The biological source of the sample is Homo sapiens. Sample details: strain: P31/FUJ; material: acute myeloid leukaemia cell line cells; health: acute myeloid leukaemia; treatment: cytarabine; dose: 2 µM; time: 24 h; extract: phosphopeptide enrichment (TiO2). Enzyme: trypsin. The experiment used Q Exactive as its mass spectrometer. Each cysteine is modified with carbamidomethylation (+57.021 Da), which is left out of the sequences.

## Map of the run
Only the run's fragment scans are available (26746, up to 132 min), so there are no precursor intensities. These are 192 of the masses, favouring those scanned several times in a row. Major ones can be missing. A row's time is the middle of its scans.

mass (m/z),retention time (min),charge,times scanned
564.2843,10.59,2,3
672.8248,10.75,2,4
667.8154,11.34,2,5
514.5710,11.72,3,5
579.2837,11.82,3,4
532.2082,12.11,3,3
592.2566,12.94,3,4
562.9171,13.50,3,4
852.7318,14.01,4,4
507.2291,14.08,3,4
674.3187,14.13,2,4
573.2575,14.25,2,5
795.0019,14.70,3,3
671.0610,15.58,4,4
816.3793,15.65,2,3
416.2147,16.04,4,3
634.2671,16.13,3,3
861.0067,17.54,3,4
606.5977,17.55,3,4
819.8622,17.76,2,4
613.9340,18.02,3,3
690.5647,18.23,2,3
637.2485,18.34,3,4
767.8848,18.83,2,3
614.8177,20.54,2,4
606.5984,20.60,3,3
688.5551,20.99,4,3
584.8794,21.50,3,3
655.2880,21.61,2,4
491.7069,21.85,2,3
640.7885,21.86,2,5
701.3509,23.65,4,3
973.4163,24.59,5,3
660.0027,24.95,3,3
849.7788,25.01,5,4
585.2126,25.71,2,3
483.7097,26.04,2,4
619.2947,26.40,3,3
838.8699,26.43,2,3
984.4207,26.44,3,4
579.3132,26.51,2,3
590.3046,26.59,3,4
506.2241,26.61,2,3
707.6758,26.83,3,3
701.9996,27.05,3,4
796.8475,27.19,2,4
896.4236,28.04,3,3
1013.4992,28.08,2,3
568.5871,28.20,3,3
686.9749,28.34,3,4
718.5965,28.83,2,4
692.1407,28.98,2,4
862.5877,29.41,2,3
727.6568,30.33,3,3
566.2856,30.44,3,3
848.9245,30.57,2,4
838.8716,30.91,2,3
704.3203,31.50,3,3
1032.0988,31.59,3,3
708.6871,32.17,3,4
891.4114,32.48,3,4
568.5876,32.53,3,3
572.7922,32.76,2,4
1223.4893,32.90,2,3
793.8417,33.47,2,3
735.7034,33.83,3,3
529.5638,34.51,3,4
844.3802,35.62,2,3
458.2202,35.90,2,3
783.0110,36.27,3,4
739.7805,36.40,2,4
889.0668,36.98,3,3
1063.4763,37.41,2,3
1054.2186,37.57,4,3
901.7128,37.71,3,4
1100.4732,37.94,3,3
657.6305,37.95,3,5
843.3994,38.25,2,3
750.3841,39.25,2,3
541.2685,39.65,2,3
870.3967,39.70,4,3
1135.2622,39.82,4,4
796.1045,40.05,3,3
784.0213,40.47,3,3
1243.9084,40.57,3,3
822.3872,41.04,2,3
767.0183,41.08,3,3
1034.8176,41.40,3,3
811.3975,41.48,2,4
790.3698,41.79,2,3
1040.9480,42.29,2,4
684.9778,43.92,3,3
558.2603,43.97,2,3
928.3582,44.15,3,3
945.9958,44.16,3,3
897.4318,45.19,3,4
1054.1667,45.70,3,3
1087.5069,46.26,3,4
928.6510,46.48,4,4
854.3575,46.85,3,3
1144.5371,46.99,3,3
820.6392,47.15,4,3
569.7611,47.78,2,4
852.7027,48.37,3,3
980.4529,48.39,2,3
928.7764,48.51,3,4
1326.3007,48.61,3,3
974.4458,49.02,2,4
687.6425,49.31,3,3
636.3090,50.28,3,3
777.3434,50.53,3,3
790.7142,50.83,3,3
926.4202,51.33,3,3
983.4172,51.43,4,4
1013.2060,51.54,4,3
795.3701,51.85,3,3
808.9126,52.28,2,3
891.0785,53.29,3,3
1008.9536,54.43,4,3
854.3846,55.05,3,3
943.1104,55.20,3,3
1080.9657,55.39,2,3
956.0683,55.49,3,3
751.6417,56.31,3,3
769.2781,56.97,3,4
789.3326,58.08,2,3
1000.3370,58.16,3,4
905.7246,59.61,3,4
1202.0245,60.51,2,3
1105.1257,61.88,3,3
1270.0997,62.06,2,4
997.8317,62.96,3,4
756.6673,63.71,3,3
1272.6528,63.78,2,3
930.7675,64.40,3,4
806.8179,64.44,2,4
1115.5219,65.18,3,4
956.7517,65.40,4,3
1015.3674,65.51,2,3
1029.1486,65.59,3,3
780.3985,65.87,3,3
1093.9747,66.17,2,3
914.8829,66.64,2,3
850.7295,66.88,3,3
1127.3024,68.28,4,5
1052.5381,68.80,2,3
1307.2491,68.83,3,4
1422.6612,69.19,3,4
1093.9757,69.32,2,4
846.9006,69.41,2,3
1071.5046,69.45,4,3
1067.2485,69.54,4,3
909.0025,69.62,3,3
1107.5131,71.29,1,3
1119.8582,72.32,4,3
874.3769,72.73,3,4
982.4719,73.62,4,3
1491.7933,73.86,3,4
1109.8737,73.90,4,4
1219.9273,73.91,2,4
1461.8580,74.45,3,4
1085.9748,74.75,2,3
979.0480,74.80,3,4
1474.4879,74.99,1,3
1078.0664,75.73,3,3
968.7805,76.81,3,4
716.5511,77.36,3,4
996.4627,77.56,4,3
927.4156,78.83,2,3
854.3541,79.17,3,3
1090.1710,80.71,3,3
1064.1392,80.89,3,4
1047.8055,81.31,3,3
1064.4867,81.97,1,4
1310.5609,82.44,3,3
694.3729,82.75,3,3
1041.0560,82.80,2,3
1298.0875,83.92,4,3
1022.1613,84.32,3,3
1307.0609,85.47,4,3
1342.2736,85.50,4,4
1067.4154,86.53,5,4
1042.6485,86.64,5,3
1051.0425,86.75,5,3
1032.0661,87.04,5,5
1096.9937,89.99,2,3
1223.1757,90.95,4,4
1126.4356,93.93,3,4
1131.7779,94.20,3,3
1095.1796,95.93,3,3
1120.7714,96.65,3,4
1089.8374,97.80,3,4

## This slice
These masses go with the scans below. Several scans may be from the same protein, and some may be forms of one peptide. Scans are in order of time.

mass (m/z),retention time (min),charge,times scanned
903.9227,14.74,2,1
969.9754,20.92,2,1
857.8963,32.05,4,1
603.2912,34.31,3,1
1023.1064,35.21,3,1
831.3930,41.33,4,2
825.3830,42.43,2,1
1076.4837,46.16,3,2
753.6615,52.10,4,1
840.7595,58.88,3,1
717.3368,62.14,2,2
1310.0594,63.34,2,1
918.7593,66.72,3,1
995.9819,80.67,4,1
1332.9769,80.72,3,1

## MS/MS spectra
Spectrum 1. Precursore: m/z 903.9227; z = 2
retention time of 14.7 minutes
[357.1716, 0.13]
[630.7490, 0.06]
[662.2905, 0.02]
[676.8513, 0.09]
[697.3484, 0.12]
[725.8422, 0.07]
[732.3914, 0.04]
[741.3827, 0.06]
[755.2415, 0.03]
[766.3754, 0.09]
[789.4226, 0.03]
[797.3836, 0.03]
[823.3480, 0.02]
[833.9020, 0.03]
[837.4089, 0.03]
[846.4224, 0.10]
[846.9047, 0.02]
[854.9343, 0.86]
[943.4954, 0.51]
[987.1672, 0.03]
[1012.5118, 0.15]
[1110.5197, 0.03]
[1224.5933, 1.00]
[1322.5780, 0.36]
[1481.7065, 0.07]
Assignments: y6 at 732.3914 | y7 +G at 789.4226 | y9 +PG at 943.4954 | y12 +PDS(ph) at 1322.5780 | y13(2+) +K at 725.8422 | b3 +VQE at 357.1716 | b6 +KPD at 697.3484 | y10-H3PO4 at 1012.5118 | y12-H3PO4 at 1224.5933 | y13-H3PO4(2+) at 676.8513 | y14-H3PO4 at 1481.7065 | y14-H3PO4(2+) at 741.3827 | b7-H3PO4 at 766.3754 | precursor-H3PO4(2+) at 854.9343
Top candidate: VQEKPDS(ph)PGGSTQIQR [probable, 90%]
Protein: Unconventional myosin-IXb (MYO9B, Q13459)

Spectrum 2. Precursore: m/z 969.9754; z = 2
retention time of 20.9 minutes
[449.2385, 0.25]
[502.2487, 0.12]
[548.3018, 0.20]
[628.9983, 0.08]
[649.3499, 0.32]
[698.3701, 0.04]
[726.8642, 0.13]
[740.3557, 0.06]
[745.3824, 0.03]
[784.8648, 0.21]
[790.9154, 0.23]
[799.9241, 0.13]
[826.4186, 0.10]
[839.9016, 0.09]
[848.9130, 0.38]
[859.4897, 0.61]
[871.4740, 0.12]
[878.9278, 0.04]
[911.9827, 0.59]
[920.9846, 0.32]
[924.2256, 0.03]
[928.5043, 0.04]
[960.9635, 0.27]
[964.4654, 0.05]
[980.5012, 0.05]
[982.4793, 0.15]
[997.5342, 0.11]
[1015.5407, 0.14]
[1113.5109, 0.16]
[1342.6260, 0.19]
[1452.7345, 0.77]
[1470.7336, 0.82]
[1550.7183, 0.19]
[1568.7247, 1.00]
Assignments: y4 at 449.2385 | y5 +V at 548.3018 | y6 +T at 649.3499 | y8 +PI at 859.4897 | y10 +SS(ph) at 1113.5109 | y12 +TQ at 1342.6260 | y14 +PE at 1568.7247 | y14(2+) at 784.8648 | y15(2+) +K at 848.9130 | b6 at 698.3701 | b7 +Q at 826.4186 | y9-H3PO4 at 928.5043 | y10-H3PO4 at 1015.5407 | y14-H3PO4 at 1470.7336 | y14-H2O at 1550.7183 | y15-H3PO4(2+) at 799.9241 | y15-H2O(2+) at 839.9016 | b9-H3PO4 at 982.4793 | precursor-H3PO4(2+) at 920.9846 | precursor-H2O(2+) at 960.9635
Top candidate: LEKPETQSS(ph)PITVQSSK [probable, 85%] or LEKPETQS(ph)SPITVQSSK [unlikely, 10%]
Protein: Integrator complex subunit 12 (INTS12, Q96CB8)

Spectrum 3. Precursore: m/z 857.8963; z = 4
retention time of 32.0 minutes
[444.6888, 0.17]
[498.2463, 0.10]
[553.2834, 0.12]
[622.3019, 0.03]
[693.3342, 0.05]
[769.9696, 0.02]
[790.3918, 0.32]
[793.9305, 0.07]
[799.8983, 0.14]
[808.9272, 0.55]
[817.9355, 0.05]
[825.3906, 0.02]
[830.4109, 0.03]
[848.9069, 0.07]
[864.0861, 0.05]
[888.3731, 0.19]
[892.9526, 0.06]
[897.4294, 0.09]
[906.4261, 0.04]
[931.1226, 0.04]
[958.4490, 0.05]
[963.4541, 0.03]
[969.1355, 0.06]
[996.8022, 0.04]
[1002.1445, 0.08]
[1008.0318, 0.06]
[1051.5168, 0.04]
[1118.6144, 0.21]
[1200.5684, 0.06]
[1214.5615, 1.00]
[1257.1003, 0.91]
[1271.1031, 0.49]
Assignments: y5 at 553.2834 | y8 +PAS(ph) at 888.3731 | y8(2+) at 444.6888 | b15(2+) at 958.4490 | b21(2+) at 1214.5615 | b22(2+) +I at 1271.1031 | y6-H3PO4 at 622.3019 | y8-H3PO4 at 790.3918
Top candidate: RYYVNTTTNETTWERPSSSPGIPAS(ph)PGSHR [possible, 60%]
Protein: Growth arrest-specific protein 7 (GAS7, O60861), if the peptide is right

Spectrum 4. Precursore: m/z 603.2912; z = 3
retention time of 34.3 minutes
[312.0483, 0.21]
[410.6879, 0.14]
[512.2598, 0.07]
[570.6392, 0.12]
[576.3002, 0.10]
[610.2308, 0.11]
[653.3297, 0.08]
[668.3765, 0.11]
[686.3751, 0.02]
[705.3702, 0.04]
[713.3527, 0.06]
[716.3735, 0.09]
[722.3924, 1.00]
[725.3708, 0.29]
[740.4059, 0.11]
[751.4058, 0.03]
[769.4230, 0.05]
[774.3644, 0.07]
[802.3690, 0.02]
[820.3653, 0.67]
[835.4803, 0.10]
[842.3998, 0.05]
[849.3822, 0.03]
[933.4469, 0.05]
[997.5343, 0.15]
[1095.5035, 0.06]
Assignments: y5 at 576.3002 | y6 +H at 713.3527 | y7 +E at 842.3998 | b9 at 1095.5035 | b13(2+) at 774.3644 | b6-H3PO4 at 668.3765 | b7-H3PO4 at 769.4230 | b7-H2O at 849.3822 | b9-H3PO4 at 997.5343 | b13-H3PO4(2+) at 725.3708 | precursor-H3PO4(3+) at 570.6392
Top candidate: LRLS(ph)TDTVEHSLDNK [possible, 45%] or LRLST(ph)DTVEHSLDNK [unlikely, 30%] or LRLSTDT(ph)VEHSLDNK [unlikely, 15%]
Protein: Caspase-2 (CASP2, P42575)

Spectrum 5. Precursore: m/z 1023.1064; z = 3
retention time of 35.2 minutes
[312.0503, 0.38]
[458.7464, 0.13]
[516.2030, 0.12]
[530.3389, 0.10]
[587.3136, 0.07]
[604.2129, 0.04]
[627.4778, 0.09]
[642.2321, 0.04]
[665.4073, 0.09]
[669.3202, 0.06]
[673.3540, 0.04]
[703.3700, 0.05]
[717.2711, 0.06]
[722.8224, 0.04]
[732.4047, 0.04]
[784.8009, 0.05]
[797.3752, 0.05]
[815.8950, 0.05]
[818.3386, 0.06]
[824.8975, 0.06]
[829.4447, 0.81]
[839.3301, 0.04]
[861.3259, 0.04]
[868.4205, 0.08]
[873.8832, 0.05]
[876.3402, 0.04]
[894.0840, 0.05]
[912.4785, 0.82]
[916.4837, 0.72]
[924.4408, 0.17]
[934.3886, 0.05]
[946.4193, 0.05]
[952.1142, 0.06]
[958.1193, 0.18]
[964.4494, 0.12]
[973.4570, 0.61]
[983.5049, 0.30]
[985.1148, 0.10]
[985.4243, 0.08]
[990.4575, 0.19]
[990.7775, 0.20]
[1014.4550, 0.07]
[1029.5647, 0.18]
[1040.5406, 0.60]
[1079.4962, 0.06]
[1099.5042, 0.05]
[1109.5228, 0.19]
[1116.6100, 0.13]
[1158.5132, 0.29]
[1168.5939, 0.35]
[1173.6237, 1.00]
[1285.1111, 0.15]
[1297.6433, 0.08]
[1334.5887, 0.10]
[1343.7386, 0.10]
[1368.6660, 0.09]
Assignments: y4 at 530.3389 | y6 +SD at 732.4047 | y7 +P at 829.4447 | y8 +S at 916.4837 | y8(2+) at 458.7464 | y9 +L at 1029.5647 | y10 +S at 1116.6100 | y11 +G at 1173.6237 | y11(2+) at 587.3136 | y13 +GL at 1343.7386 | y25-NH3(2+) at 1334.5887 | precursor-H3PO4(3+) at 990.4575
Top candidate: SS(ph)QGTES(ph)GKDSEQENGLGSLSPSDLNKR [unlikely, 10%] or SS(ph)QGTESGKDS(ph)EQENGLGSLSPSDLNKR [unlikely, 10%] or S(ph)SQGTES(ph)GKDSEQENGLGSLSPSDLNKR [unlikely, 10%] or S(ph)SQGTESGKDS(ph)EQENGLGSLSPSDLNKR [unlikely, 10%]
Protein: Telomerase-binding protein EST1A (SMG6, Q86US8), if the peptide is right

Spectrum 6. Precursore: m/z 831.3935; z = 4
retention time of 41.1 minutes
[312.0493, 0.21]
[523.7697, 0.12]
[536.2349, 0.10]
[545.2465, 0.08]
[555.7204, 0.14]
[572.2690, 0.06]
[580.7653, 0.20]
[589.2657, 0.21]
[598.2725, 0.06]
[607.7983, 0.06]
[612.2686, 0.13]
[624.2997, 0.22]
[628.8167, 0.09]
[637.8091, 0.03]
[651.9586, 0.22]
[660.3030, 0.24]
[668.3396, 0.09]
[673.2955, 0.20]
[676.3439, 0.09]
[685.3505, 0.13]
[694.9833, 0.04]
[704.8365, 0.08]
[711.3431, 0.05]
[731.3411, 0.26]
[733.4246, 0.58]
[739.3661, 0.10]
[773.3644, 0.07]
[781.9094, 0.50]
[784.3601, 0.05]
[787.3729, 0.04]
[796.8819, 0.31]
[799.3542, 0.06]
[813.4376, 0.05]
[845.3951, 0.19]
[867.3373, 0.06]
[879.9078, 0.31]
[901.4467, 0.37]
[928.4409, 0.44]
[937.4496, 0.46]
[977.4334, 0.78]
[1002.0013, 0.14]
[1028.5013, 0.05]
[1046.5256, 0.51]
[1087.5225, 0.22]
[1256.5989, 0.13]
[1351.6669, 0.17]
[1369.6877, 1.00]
Assignments: y7 at 589.2657 | y8 +A at 660.3030 | y9 +A at 731.3411 | y11 +GL at 901.4467 | y12 +W at 1087.5225 | y15(2+) +PSH at 704.8365 | y17(2+) +PS at 796.8819 | y20(2+) +PPS(ph) at 977.4334 | y20(3+) at 651.9586 | b8 at 813.4376 | b13 at 1256.5989 | b13(2+) at 628.8167 | b14 +L at 1369.6877 | b14(2+) at 685.3505 | y19-H3PO4(2+) at 879.9078 | y20-H3PO4(2+) at 928.4409 | b14-H2O at 1351.6669 | b14-H2O(2+) at 676.3439
Top candidate: KKGDGVLDSPDSGLPPS(ph)PSPSHWGLAAGGGGGER [probable, 85%] or KKGDGVLDSPDSGLPPSPS(ph)PSHWGLAAGGGGGER [unlikely, 5%]
Protein: Refilin-B (RFLNB, Q8N5W9)

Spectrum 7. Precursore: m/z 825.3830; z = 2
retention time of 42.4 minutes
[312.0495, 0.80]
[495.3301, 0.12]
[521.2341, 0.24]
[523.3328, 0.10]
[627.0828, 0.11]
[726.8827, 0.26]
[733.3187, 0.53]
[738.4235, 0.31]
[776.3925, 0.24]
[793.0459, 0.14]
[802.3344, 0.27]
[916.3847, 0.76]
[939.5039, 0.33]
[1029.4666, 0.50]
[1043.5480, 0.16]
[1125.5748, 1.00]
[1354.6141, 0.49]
Assignments: y4 at 521.2341 | y6 +PD at 733.3187 | b5 at 523.3328 | y7-H3PO4 at 802.3344 | y8-H3PO4 at 916.3847 | y9-H3PO4 at 1029.4666 | a5 at 495.3301 | precursor-H3PO4(2+) at 776.3925
Top candidate: VPVNLLNS(ph)PDCDVK [probable, 90%]
Protein: Dual specificity protein kinase TTK (TTK, P33981)

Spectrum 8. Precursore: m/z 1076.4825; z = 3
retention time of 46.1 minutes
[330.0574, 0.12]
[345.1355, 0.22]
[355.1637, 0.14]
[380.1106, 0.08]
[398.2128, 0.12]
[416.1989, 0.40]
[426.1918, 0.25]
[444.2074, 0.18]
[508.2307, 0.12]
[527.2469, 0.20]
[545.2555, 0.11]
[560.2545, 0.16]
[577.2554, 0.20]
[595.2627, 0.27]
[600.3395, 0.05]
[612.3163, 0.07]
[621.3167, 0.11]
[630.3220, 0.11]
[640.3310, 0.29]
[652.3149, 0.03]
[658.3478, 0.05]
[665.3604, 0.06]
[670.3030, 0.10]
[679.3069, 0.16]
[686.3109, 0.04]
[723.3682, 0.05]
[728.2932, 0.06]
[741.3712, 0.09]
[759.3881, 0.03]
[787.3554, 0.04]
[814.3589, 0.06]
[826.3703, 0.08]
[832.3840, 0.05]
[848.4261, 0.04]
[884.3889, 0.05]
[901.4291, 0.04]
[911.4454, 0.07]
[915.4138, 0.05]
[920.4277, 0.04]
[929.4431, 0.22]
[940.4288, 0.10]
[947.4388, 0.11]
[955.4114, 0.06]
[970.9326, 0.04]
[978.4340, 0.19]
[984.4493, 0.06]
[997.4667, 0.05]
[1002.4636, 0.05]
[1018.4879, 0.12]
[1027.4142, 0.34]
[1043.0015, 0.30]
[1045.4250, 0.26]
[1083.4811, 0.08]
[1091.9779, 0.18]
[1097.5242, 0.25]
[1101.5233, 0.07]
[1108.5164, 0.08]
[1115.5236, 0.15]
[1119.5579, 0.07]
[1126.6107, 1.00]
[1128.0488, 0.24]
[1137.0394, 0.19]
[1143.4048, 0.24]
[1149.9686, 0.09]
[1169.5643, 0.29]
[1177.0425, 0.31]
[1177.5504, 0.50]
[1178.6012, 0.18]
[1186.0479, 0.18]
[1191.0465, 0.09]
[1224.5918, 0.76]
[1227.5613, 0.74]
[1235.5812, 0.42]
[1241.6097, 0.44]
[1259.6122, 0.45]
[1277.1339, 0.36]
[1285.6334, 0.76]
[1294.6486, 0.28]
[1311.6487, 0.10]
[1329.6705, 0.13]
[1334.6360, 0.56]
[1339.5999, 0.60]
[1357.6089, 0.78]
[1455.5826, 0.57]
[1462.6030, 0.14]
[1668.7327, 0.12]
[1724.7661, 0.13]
Assignments: y9 at 1143.4048 | y12 +PSK at 1455.5826 | y12(2+) at 728.2932 | y20(2+) at 1149.9686 | b4 at 345.1355 | b5 +V at 444.2074 | b6 +T at 545.2555 | b7 +L at 658.3478 | b8 +T at 759.3881 | b14 at 1329.6705 | y4-H3PO4 at 508.2307 | y5-H3PO4 at 595.2627 | y9-H3PO4 at 1045.4250 | y12-H3PO4 at 1357.6089 | y12-H3PO4(2+) at 679.3069 | y22-H3PO4(2+) at 1186.0479 | b5-H2O at 426.1918 | b6-H2O at 527.2469 | b7-H2O at 640.3310 | b8-H2O at 741.3712 | b14-H2O at 1311.6487 | b24-H3PO4(2+) at 1169.5643 | b25-NH3(2+) at 1259.6122
Top candidate: ATDGVTLTGINQTGDQSLPSKPSS(ph)VSS(ph)YEK [unlikely, 25%] or ATDGVTLTGINQTGDQSLPSKPS(ph)SVSS(ph)YEK [unlikely, 25%] or ATDGVTLTGINQTGDQSLPSKPS(ph)SVS(ph)SYEK [unlikely, 15%] or ATDGVTLTGINQTGDQSLPSKPSS(ph)VS(ph)SYEK [unlikely, 10%]
Protein: Isoform 2 of Protein kinase C and casein kinase substrate in neurons protein 2 (PACSIN2, Q9UNF0-2), if the peptide is right

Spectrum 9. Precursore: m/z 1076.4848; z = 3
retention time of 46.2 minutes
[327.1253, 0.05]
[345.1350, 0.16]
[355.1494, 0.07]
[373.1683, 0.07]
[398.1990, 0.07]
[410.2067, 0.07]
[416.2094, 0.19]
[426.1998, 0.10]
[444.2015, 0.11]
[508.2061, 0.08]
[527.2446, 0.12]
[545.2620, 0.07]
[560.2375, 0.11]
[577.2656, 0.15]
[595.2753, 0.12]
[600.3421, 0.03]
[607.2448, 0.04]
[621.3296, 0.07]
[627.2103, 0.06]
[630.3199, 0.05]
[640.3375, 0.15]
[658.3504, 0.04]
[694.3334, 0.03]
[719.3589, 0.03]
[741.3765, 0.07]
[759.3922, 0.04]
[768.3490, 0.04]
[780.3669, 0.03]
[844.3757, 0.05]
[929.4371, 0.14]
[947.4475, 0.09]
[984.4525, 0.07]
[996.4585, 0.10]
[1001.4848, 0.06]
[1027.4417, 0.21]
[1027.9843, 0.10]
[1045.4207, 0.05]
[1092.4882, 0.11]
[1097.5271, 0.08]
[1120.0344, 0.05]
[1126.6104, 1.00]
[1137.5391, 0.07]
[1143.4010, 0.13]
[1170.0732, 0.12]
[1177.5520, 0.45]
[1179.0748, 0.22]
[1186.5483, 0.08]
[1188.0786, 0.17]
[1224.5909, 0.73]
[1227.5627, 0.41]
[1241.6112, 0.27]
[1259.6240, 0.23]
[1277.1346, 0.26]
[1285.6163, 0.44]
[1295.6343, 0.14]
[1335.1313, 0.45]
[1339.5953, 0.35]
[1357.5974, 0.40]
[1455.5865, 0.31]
Assignments: y9 at 1143.4010 | y12 +PSK at 1455.5865 | b4 at 345.1350 | b5 +V at 444.2015 | b6 +T at 545.2620 | b7 +L at 658.3504 | b8 +T at 759.3922 | y5-H3PO4 at 595.2753 | y6-H3PO4 at 694.3334 | y9-H3PO4 at 1045.4207 | y12-H3PO4 at 1357.5974 | b4-H2O at 327.1253 | b5-H2O at 426.1998 | b6-H2O at 527.2446 | b7-H2O at 640.3375 | b8-H2O at 741.3765
Top candidate: ATDGVTLTGINQTGDQSLPSKPS(ph)SVS(ph)SYEK [unlikely, 20%] or ATDGVTLTGINQTGDQSLPSKPSS(ph)VS(ph)SYEK [unlikely, 20%] or ATDGVTLTGINQTGDQSLPSKPS(ph)SVSS(ph)YEK [unlikely, 15%] or ATDGVTLTGINQTGDQSLPSKPSS(ph)VSS(ph)YEK [unlikely, 15%]
Protein: Isoform 2 of Protein kinase C and casein kinase substrate in neurons protein 2 (PACSIN2, Q9UNF0-2), if the peptide is right

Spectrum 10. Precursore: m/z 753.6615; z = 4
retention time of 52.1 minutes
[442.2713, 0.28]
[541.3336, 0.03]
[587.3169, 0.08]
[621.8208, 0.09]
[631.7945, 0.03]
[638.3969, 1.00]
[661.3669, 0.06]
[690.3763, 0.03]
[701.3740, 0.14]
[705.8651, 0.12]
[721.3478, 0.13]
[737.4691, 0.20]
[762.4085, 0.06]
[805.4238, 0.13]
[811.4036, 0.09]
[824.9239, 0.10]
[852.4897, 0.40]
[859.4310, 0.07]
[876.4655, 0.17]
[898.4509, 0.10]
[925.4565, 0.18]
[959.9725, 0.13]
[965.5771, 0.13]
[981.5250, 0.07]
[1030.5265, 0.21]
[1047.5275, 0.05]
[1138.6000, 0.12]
Assignments: y4 at 442.2713 | y6 +PV at 638.3969 | y7 +V at 737.4691 | y8 +D at 852.4897 | y9 +L at 965.5771 | y19-NH3(2+) at 1030.5265
Top candidate: SKPIPIMPAS(ph)PQKGHAVNLLDVPVPVAR [unlikely, 35%] or S(ph)KPIPIMPASPQKGHAVNLLDVPVPVAR [unlikely, 25%]
Protein: Dynamin-1-like protein (DNM1L, O00429), if the peptide is right

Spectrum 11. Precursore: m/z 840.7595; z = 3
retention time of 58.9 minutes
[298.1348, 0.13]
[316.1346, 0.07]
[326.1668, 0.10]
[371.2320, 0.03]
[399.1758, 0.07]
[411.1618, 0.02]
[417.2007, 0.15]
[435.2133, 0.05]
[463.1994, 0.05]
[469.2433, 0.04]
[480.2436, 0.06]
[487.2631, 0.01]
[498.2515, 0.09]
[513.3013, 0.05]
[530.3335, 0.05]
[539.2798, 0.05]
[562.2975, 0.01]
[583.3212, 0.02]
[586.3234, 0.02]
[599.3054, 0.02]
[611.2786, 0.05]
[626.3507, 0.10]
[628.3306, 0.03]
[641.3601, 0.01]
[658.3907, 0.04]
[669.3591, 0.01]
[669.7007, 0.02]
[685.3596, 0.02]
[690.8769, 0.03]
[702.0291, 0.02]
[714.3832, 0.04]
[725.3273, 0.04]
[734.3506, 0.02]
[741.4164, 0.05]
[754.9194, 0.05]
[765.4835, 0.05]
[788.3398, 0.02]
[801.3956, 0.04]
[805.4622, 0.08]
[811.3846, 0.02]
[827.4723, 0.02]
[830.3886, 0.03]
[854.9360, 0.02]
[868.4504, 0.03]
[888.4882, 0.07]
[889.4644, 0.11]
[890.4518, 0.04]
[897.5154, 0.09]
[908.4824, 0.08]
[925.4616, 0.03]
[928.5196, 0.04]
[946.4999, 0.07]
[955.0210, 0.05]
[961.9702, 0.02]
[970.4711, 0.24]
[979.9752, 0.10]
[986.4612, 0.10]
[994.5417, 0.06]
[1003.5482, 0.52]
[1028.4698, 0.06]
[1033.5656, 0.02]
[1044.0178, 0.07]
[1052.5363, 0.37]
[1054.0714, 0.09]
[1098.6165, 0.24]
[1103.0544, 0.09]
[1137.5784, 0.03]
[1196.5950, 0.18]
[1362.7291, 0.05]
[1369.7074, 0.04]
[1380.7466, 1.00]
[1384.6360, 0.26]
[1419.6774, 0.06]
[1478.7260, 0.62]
Assignments: y3 +S(ph)PK at 411.1618 | y5 +SI at 611.2786 | y8 +FLD at 986.4612 | y13 at 1478.7260 | y17(2+) at 946.4999 | y19(2+) +PD at 1052.5363 | y20(2+) +T at 1103.0544 | b4 at 417.2007 | b12 at 1196.5950 | y5-H3PO4 at 513.3013 | y6-H3PO4 at 628.3306 | y7-H3PO4 at 741.4164 | y8-H3PO4 at 888.4882 | y10-H3PO4 at 1098.6165 | y13-H3PO4 at 1380.7466 | y13-H3PO4(2+) at 690.8769 | y14-H3PO4(2+) at 754.9194 | y15-H3PO4(2+) at 805.4622 | y17-H3PO4(2+) at 897.5154 | y18-H3PO4(2+) at 955.0210 | y19-H3PO4(2+) at 1003.5482 | y19-NH3(2+) at 1044.0178 | y20-H3PO4(2+) at 1054.0714 | b3-H2O at 298.1348 | b17-NH3(2+) at 889.4644 | int. PDIAT at 498.2515 | int. PLFLD at 586.3234 | int. PDIATK at 626.3507
Top candidate: DSITPDIATKPGQPLFLDSIS(ph)PK [probable, 95%]
Protein: Zinc finger protein 800 (ZNF800, Q2TB10)

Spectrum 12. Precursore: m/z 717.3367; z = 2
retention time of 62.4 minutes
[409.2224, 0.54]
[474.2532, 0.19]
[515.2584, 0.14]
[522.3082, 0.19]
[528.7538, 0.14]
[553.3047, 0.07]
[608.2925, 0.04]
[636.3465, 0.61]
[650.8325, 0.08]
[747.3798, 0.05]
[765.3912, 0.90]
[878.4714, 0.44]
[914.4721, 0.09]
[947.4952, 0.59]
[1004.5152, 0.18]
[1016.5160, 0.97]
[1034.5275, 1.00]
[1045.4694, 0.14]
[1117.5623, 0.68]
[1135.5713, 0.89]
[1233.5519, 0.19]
Assignments: y3 +FSR at 409.2224 | y4 +I at 522.3082 | y5 +N at 636.3465 | y6 +E at 765.3912 | y7 +L at 878.4714 | y8 +S(ph) at 1045.4694 | y10 +TS at 1233.5519 | y6-H2O at 747.3798 | y8-H3PO4 at 947.4952 | y8-H3PO4(2+) at 474.2532 | y9-H3PO4 at 1034.5275 | y10-H3PO4 at 1135.5713
Top candidate: SLTSS(ph)LENIFSR [confident, 99%]
Protein: TBC1 domain family member 4 (TBC1D4, O60343)

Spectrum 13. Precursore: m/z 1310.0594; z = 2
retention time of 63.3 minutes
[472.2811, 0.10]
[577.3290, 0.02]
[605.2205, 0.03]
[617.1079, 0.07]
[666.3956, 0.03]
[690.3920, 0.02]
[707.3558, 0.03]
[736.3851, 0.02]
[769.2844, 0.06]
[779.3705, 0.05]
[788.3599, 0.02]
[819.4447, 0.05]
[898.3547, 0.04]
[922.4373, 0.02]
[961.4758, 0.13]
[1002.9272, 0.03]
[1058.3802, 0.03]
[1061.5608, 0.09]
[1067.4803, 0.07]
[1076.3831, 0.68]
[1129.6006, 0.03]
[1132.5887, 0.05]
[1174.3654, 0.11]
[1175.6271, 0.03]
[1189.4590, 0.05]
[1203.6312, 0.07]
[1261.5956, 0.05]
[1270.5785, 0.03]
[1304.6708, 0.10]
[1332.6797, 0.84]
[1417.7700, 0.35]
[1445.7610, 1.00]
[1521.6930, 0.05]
Assignments: y10 at 1174.3654 | b6 at 690.3920 | b7 +E at 819.4447 | b9 +LE at 1061.5608 | b10 +A at 1132.5887 | b11 +A at 1203.6312 | b12 +E at 1332.6797 | b13 +L at 1445.7610 | y5-H3PO4 at 605.2205 | y10-H3PO4 at 1076.3831 | y11-H3PO4 at 1189.4590 | a13 at 1417.7700
Top candidate: RFLSSVELEAAELPGSDDLS(ph)DEC [possible, 60%] or RFLSSVELEAAELPGS(ph)DDLSDEC [unlikely, 30%]
Protein: Refilin-B (RFLNB, Q8N5W9)

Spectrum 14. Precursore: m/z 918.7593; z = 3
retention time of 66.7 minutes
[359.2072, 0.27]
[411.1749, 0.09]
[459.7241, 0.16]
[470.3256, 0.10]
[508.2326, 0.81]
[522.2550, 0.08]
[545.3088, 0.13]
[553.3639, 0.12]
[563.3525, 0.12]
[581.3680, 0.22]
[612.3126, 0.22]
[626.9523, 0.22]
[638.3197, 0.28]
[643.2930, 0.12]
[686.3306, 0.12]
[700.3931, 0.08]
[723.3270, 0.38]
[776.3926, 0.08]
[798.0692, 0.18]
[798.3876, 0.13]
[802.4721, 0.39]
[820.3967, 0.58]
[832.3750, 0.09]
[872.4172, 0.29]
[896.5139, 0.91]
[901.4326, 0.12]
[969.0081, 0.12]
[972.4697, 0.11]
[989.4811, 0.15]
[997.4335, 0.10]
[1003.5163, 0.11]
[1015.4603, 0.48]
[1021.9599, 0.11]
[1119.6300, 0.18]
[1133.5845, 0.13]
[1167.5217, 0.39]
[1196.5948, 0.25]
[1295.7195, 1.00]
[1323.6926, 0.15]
Assignments: y3 +PSR at 359.2072 | y7(2+) at 411.1749 | y9 +PP at 1015.4603 | y9(2+) at 508.2326 | b6 at 581.3680 | b14 at 1119.6300 | b16 +FG at 1323.6926 | y9-H2O at 997.4335 | b6-H2O at 563.3525
Top candidate: TPGVLLPGAGGAAGFGM(ox)TS(ph)PPPPTS(ph)PSR at M+1 [unlikely, 35%] or TPGVLLPGAGGAAGFGM(ox)T(ph)SPPPPTS(ph)PSR at M+1 [unlikely, 10%]
Protein: E1A-binding protein p400 (EP400, Q96L91) (or a close relative), if the peptide is right

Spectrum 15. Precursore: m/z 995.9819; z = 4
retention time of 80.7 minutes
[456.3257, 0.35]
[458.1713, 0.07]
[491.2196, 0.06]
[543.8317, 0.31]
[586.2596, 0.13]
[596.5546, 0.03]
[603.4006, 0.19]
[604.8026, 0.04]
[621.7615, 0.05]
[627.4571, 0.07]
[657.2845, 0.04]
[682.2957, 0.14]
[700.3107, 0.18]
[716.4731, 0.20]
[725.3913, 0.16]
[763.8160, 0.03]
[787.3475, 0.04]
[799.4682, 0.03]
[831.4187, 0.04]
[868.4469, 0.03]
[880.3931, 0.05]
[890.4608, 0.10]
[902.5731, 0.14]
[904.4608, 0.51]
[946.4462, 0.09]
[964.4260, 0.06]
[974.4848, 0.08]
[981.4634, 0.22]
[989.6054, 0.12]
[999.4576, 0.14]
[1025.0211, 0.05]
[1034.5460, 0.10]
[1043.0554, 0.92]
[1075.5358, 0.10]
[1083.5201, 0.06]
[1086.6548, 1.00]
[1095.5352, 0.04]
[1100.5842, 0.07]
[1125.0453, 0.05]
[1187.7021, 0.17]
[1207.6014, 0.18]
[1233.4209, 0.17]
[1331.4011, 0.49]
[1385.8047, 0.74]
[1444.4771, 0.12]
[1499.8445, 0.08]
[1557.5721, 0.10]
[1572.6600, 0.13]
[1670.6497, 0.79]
Assignments: y6 at 716.4731 | y8 +SV at 902.5731 | y9 +S at 989.6054 | y10 +P at 1086.6548 | y10(2+) at 543.8317 | y11 +T at 1187.7021 | y13 +PT at 1385.8047 | y14 +N at 1499.8445 | y19(2+) at 1043.0554 | b7 at 799.4682 | b14 at 1670.6497 | y19-NH3(2+) at 1034.5460 | b14-H3PO4 at 1572.6600 | int. PNMD at 458.1713 | int. PNMDKN at 700.3107
Top candidate: ILLPSFQDS(ph)EDDDDILPNMDKNPTTPSSVIFPLVK [likely, 75%] or ILLPS(ph)FQDSEDDDDILPNMDKNPTTPSSVIFPLVK [unlikely, 15%]
Protein: Mis18-binding protein 1 (MIS18BP1, Q6P0N0)

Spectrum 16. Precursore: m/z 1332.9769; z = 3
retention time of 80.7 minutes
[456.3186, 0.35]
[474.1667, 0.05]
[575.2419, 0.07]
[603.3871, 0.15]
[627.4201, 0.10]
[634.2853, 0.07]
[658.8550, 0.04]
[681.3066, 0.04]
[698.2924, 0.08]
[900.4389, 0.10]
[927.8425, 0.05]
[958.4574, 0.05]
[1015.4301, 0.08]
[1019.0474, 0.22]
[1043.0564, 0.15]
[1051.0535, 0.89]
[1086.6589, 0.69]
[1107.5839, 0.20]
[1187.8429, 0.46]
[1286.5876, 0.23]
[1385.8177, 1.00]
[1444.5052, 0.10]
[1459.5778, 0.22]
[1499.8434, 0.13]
Assignments: y4 at 456.3186 | y5 +F at 603.3871 | y10 at 1086.6589 | y13 +PTT at 1385.8177 | y14 +N at 1499.8434 | y19(2+) at 1051.0535 | y20(2+) +L at 1107.5839 | int. PNM(ox)D at 474.1667
Top candidate: ILLPS(ph)FQDSEDDDDILPNM(ox)DKNPTTPSSVIFPLVK [unlikely, 30%] or ILLPSFQDS(ph)EDDDDILPNM(ox)DKNPTTPSSVIFPLVK [unlikely, 30%]
Protein: Mis18-binding protein 1 (MIS18BP1, Q6P0N0), if the peptide is right

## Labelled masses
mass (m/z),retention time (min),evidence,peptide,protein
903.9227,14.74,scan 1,VQEKPDS(ph)PGGSTQIQR,MYO9B
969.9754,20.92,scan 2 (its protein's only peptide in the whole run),LEKPETQSS(ph)PITVQSSK (site uncertain),INTS12 (rests on one peptide)
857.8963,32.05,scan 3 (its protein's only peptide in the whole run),RYYVNTTTNETTWERPSSSPGIPAS(ph)PGSHR (uncertain),"GAS7, if the peptide is right (rests on one peptide)"
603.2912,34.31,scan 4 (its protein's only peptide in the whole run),LRLS(ph)TDTVEHSLDNK (site uncertain),CASP2 (rests on one peptide)
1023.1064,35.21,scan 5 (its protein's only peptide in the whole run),SS(ph)QGTES(ph)GKDSEQENGLGSLSPSDLNKR (only a guess),"SMG6, if the peptide is right (rests on one peptide)"
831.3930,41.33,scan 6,KKGDGVLDSPDSGLPPS(ph)PSPSHWGLAAGGGGGER (site uncertain),RFLNB
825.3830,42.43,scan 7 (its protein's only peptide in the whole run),VPVNLLNS(ph)PDCDVK,TTK (rests on one peptide)
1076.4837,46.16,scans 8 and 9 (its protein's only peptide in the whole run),ATDGVTLTGINQTGDQSLPSKPSS(ph)VSS(ph)YEK (only a guess),"PACSIN2, if the peptide is right (rests on one peptide)"
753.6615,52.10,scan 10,SKPIPIMPAS(ph)PQKGHAVNLLDVPVPVAR (only a guess),"DNM1L, if the peptide is right"
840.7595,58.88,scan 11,DSITPDIATKPGQPLFLDSIS(ph)PK,ZNF800
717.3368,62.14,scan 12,SLTSS(ph)LENIFSR,TBC1D4
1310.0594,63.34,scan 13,RFLSSVELEAAELPGSDDLS(ph)DEC (site uncertain),RFLNB
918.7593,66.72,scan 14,TPGVLLPGAGGAAGFGM(ox)TS(ph)PPPPTS(ph)PSR at M+1 (only a guess),"EP400 (or a close relative), if the peptide is right"
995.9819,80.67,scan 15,ILLPSFQDS(ph)EDDDDILPNMDKNPTTPSSVIFPLVK (site uncertain),MIS18BP1
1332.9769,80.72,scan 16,ILLPS(ph)FQDSEDDDDILPNM(ox)DKNPTTPSSVIFPLVK (only a guess),"MIS18BP1, if the peptide is right"

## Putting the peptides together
- Scans 6 and 13: 2 peptides of Refilin-B (RFLNB, Q8N5W9). These scans cover residues 18-51 and 192-214 of its 214 residues.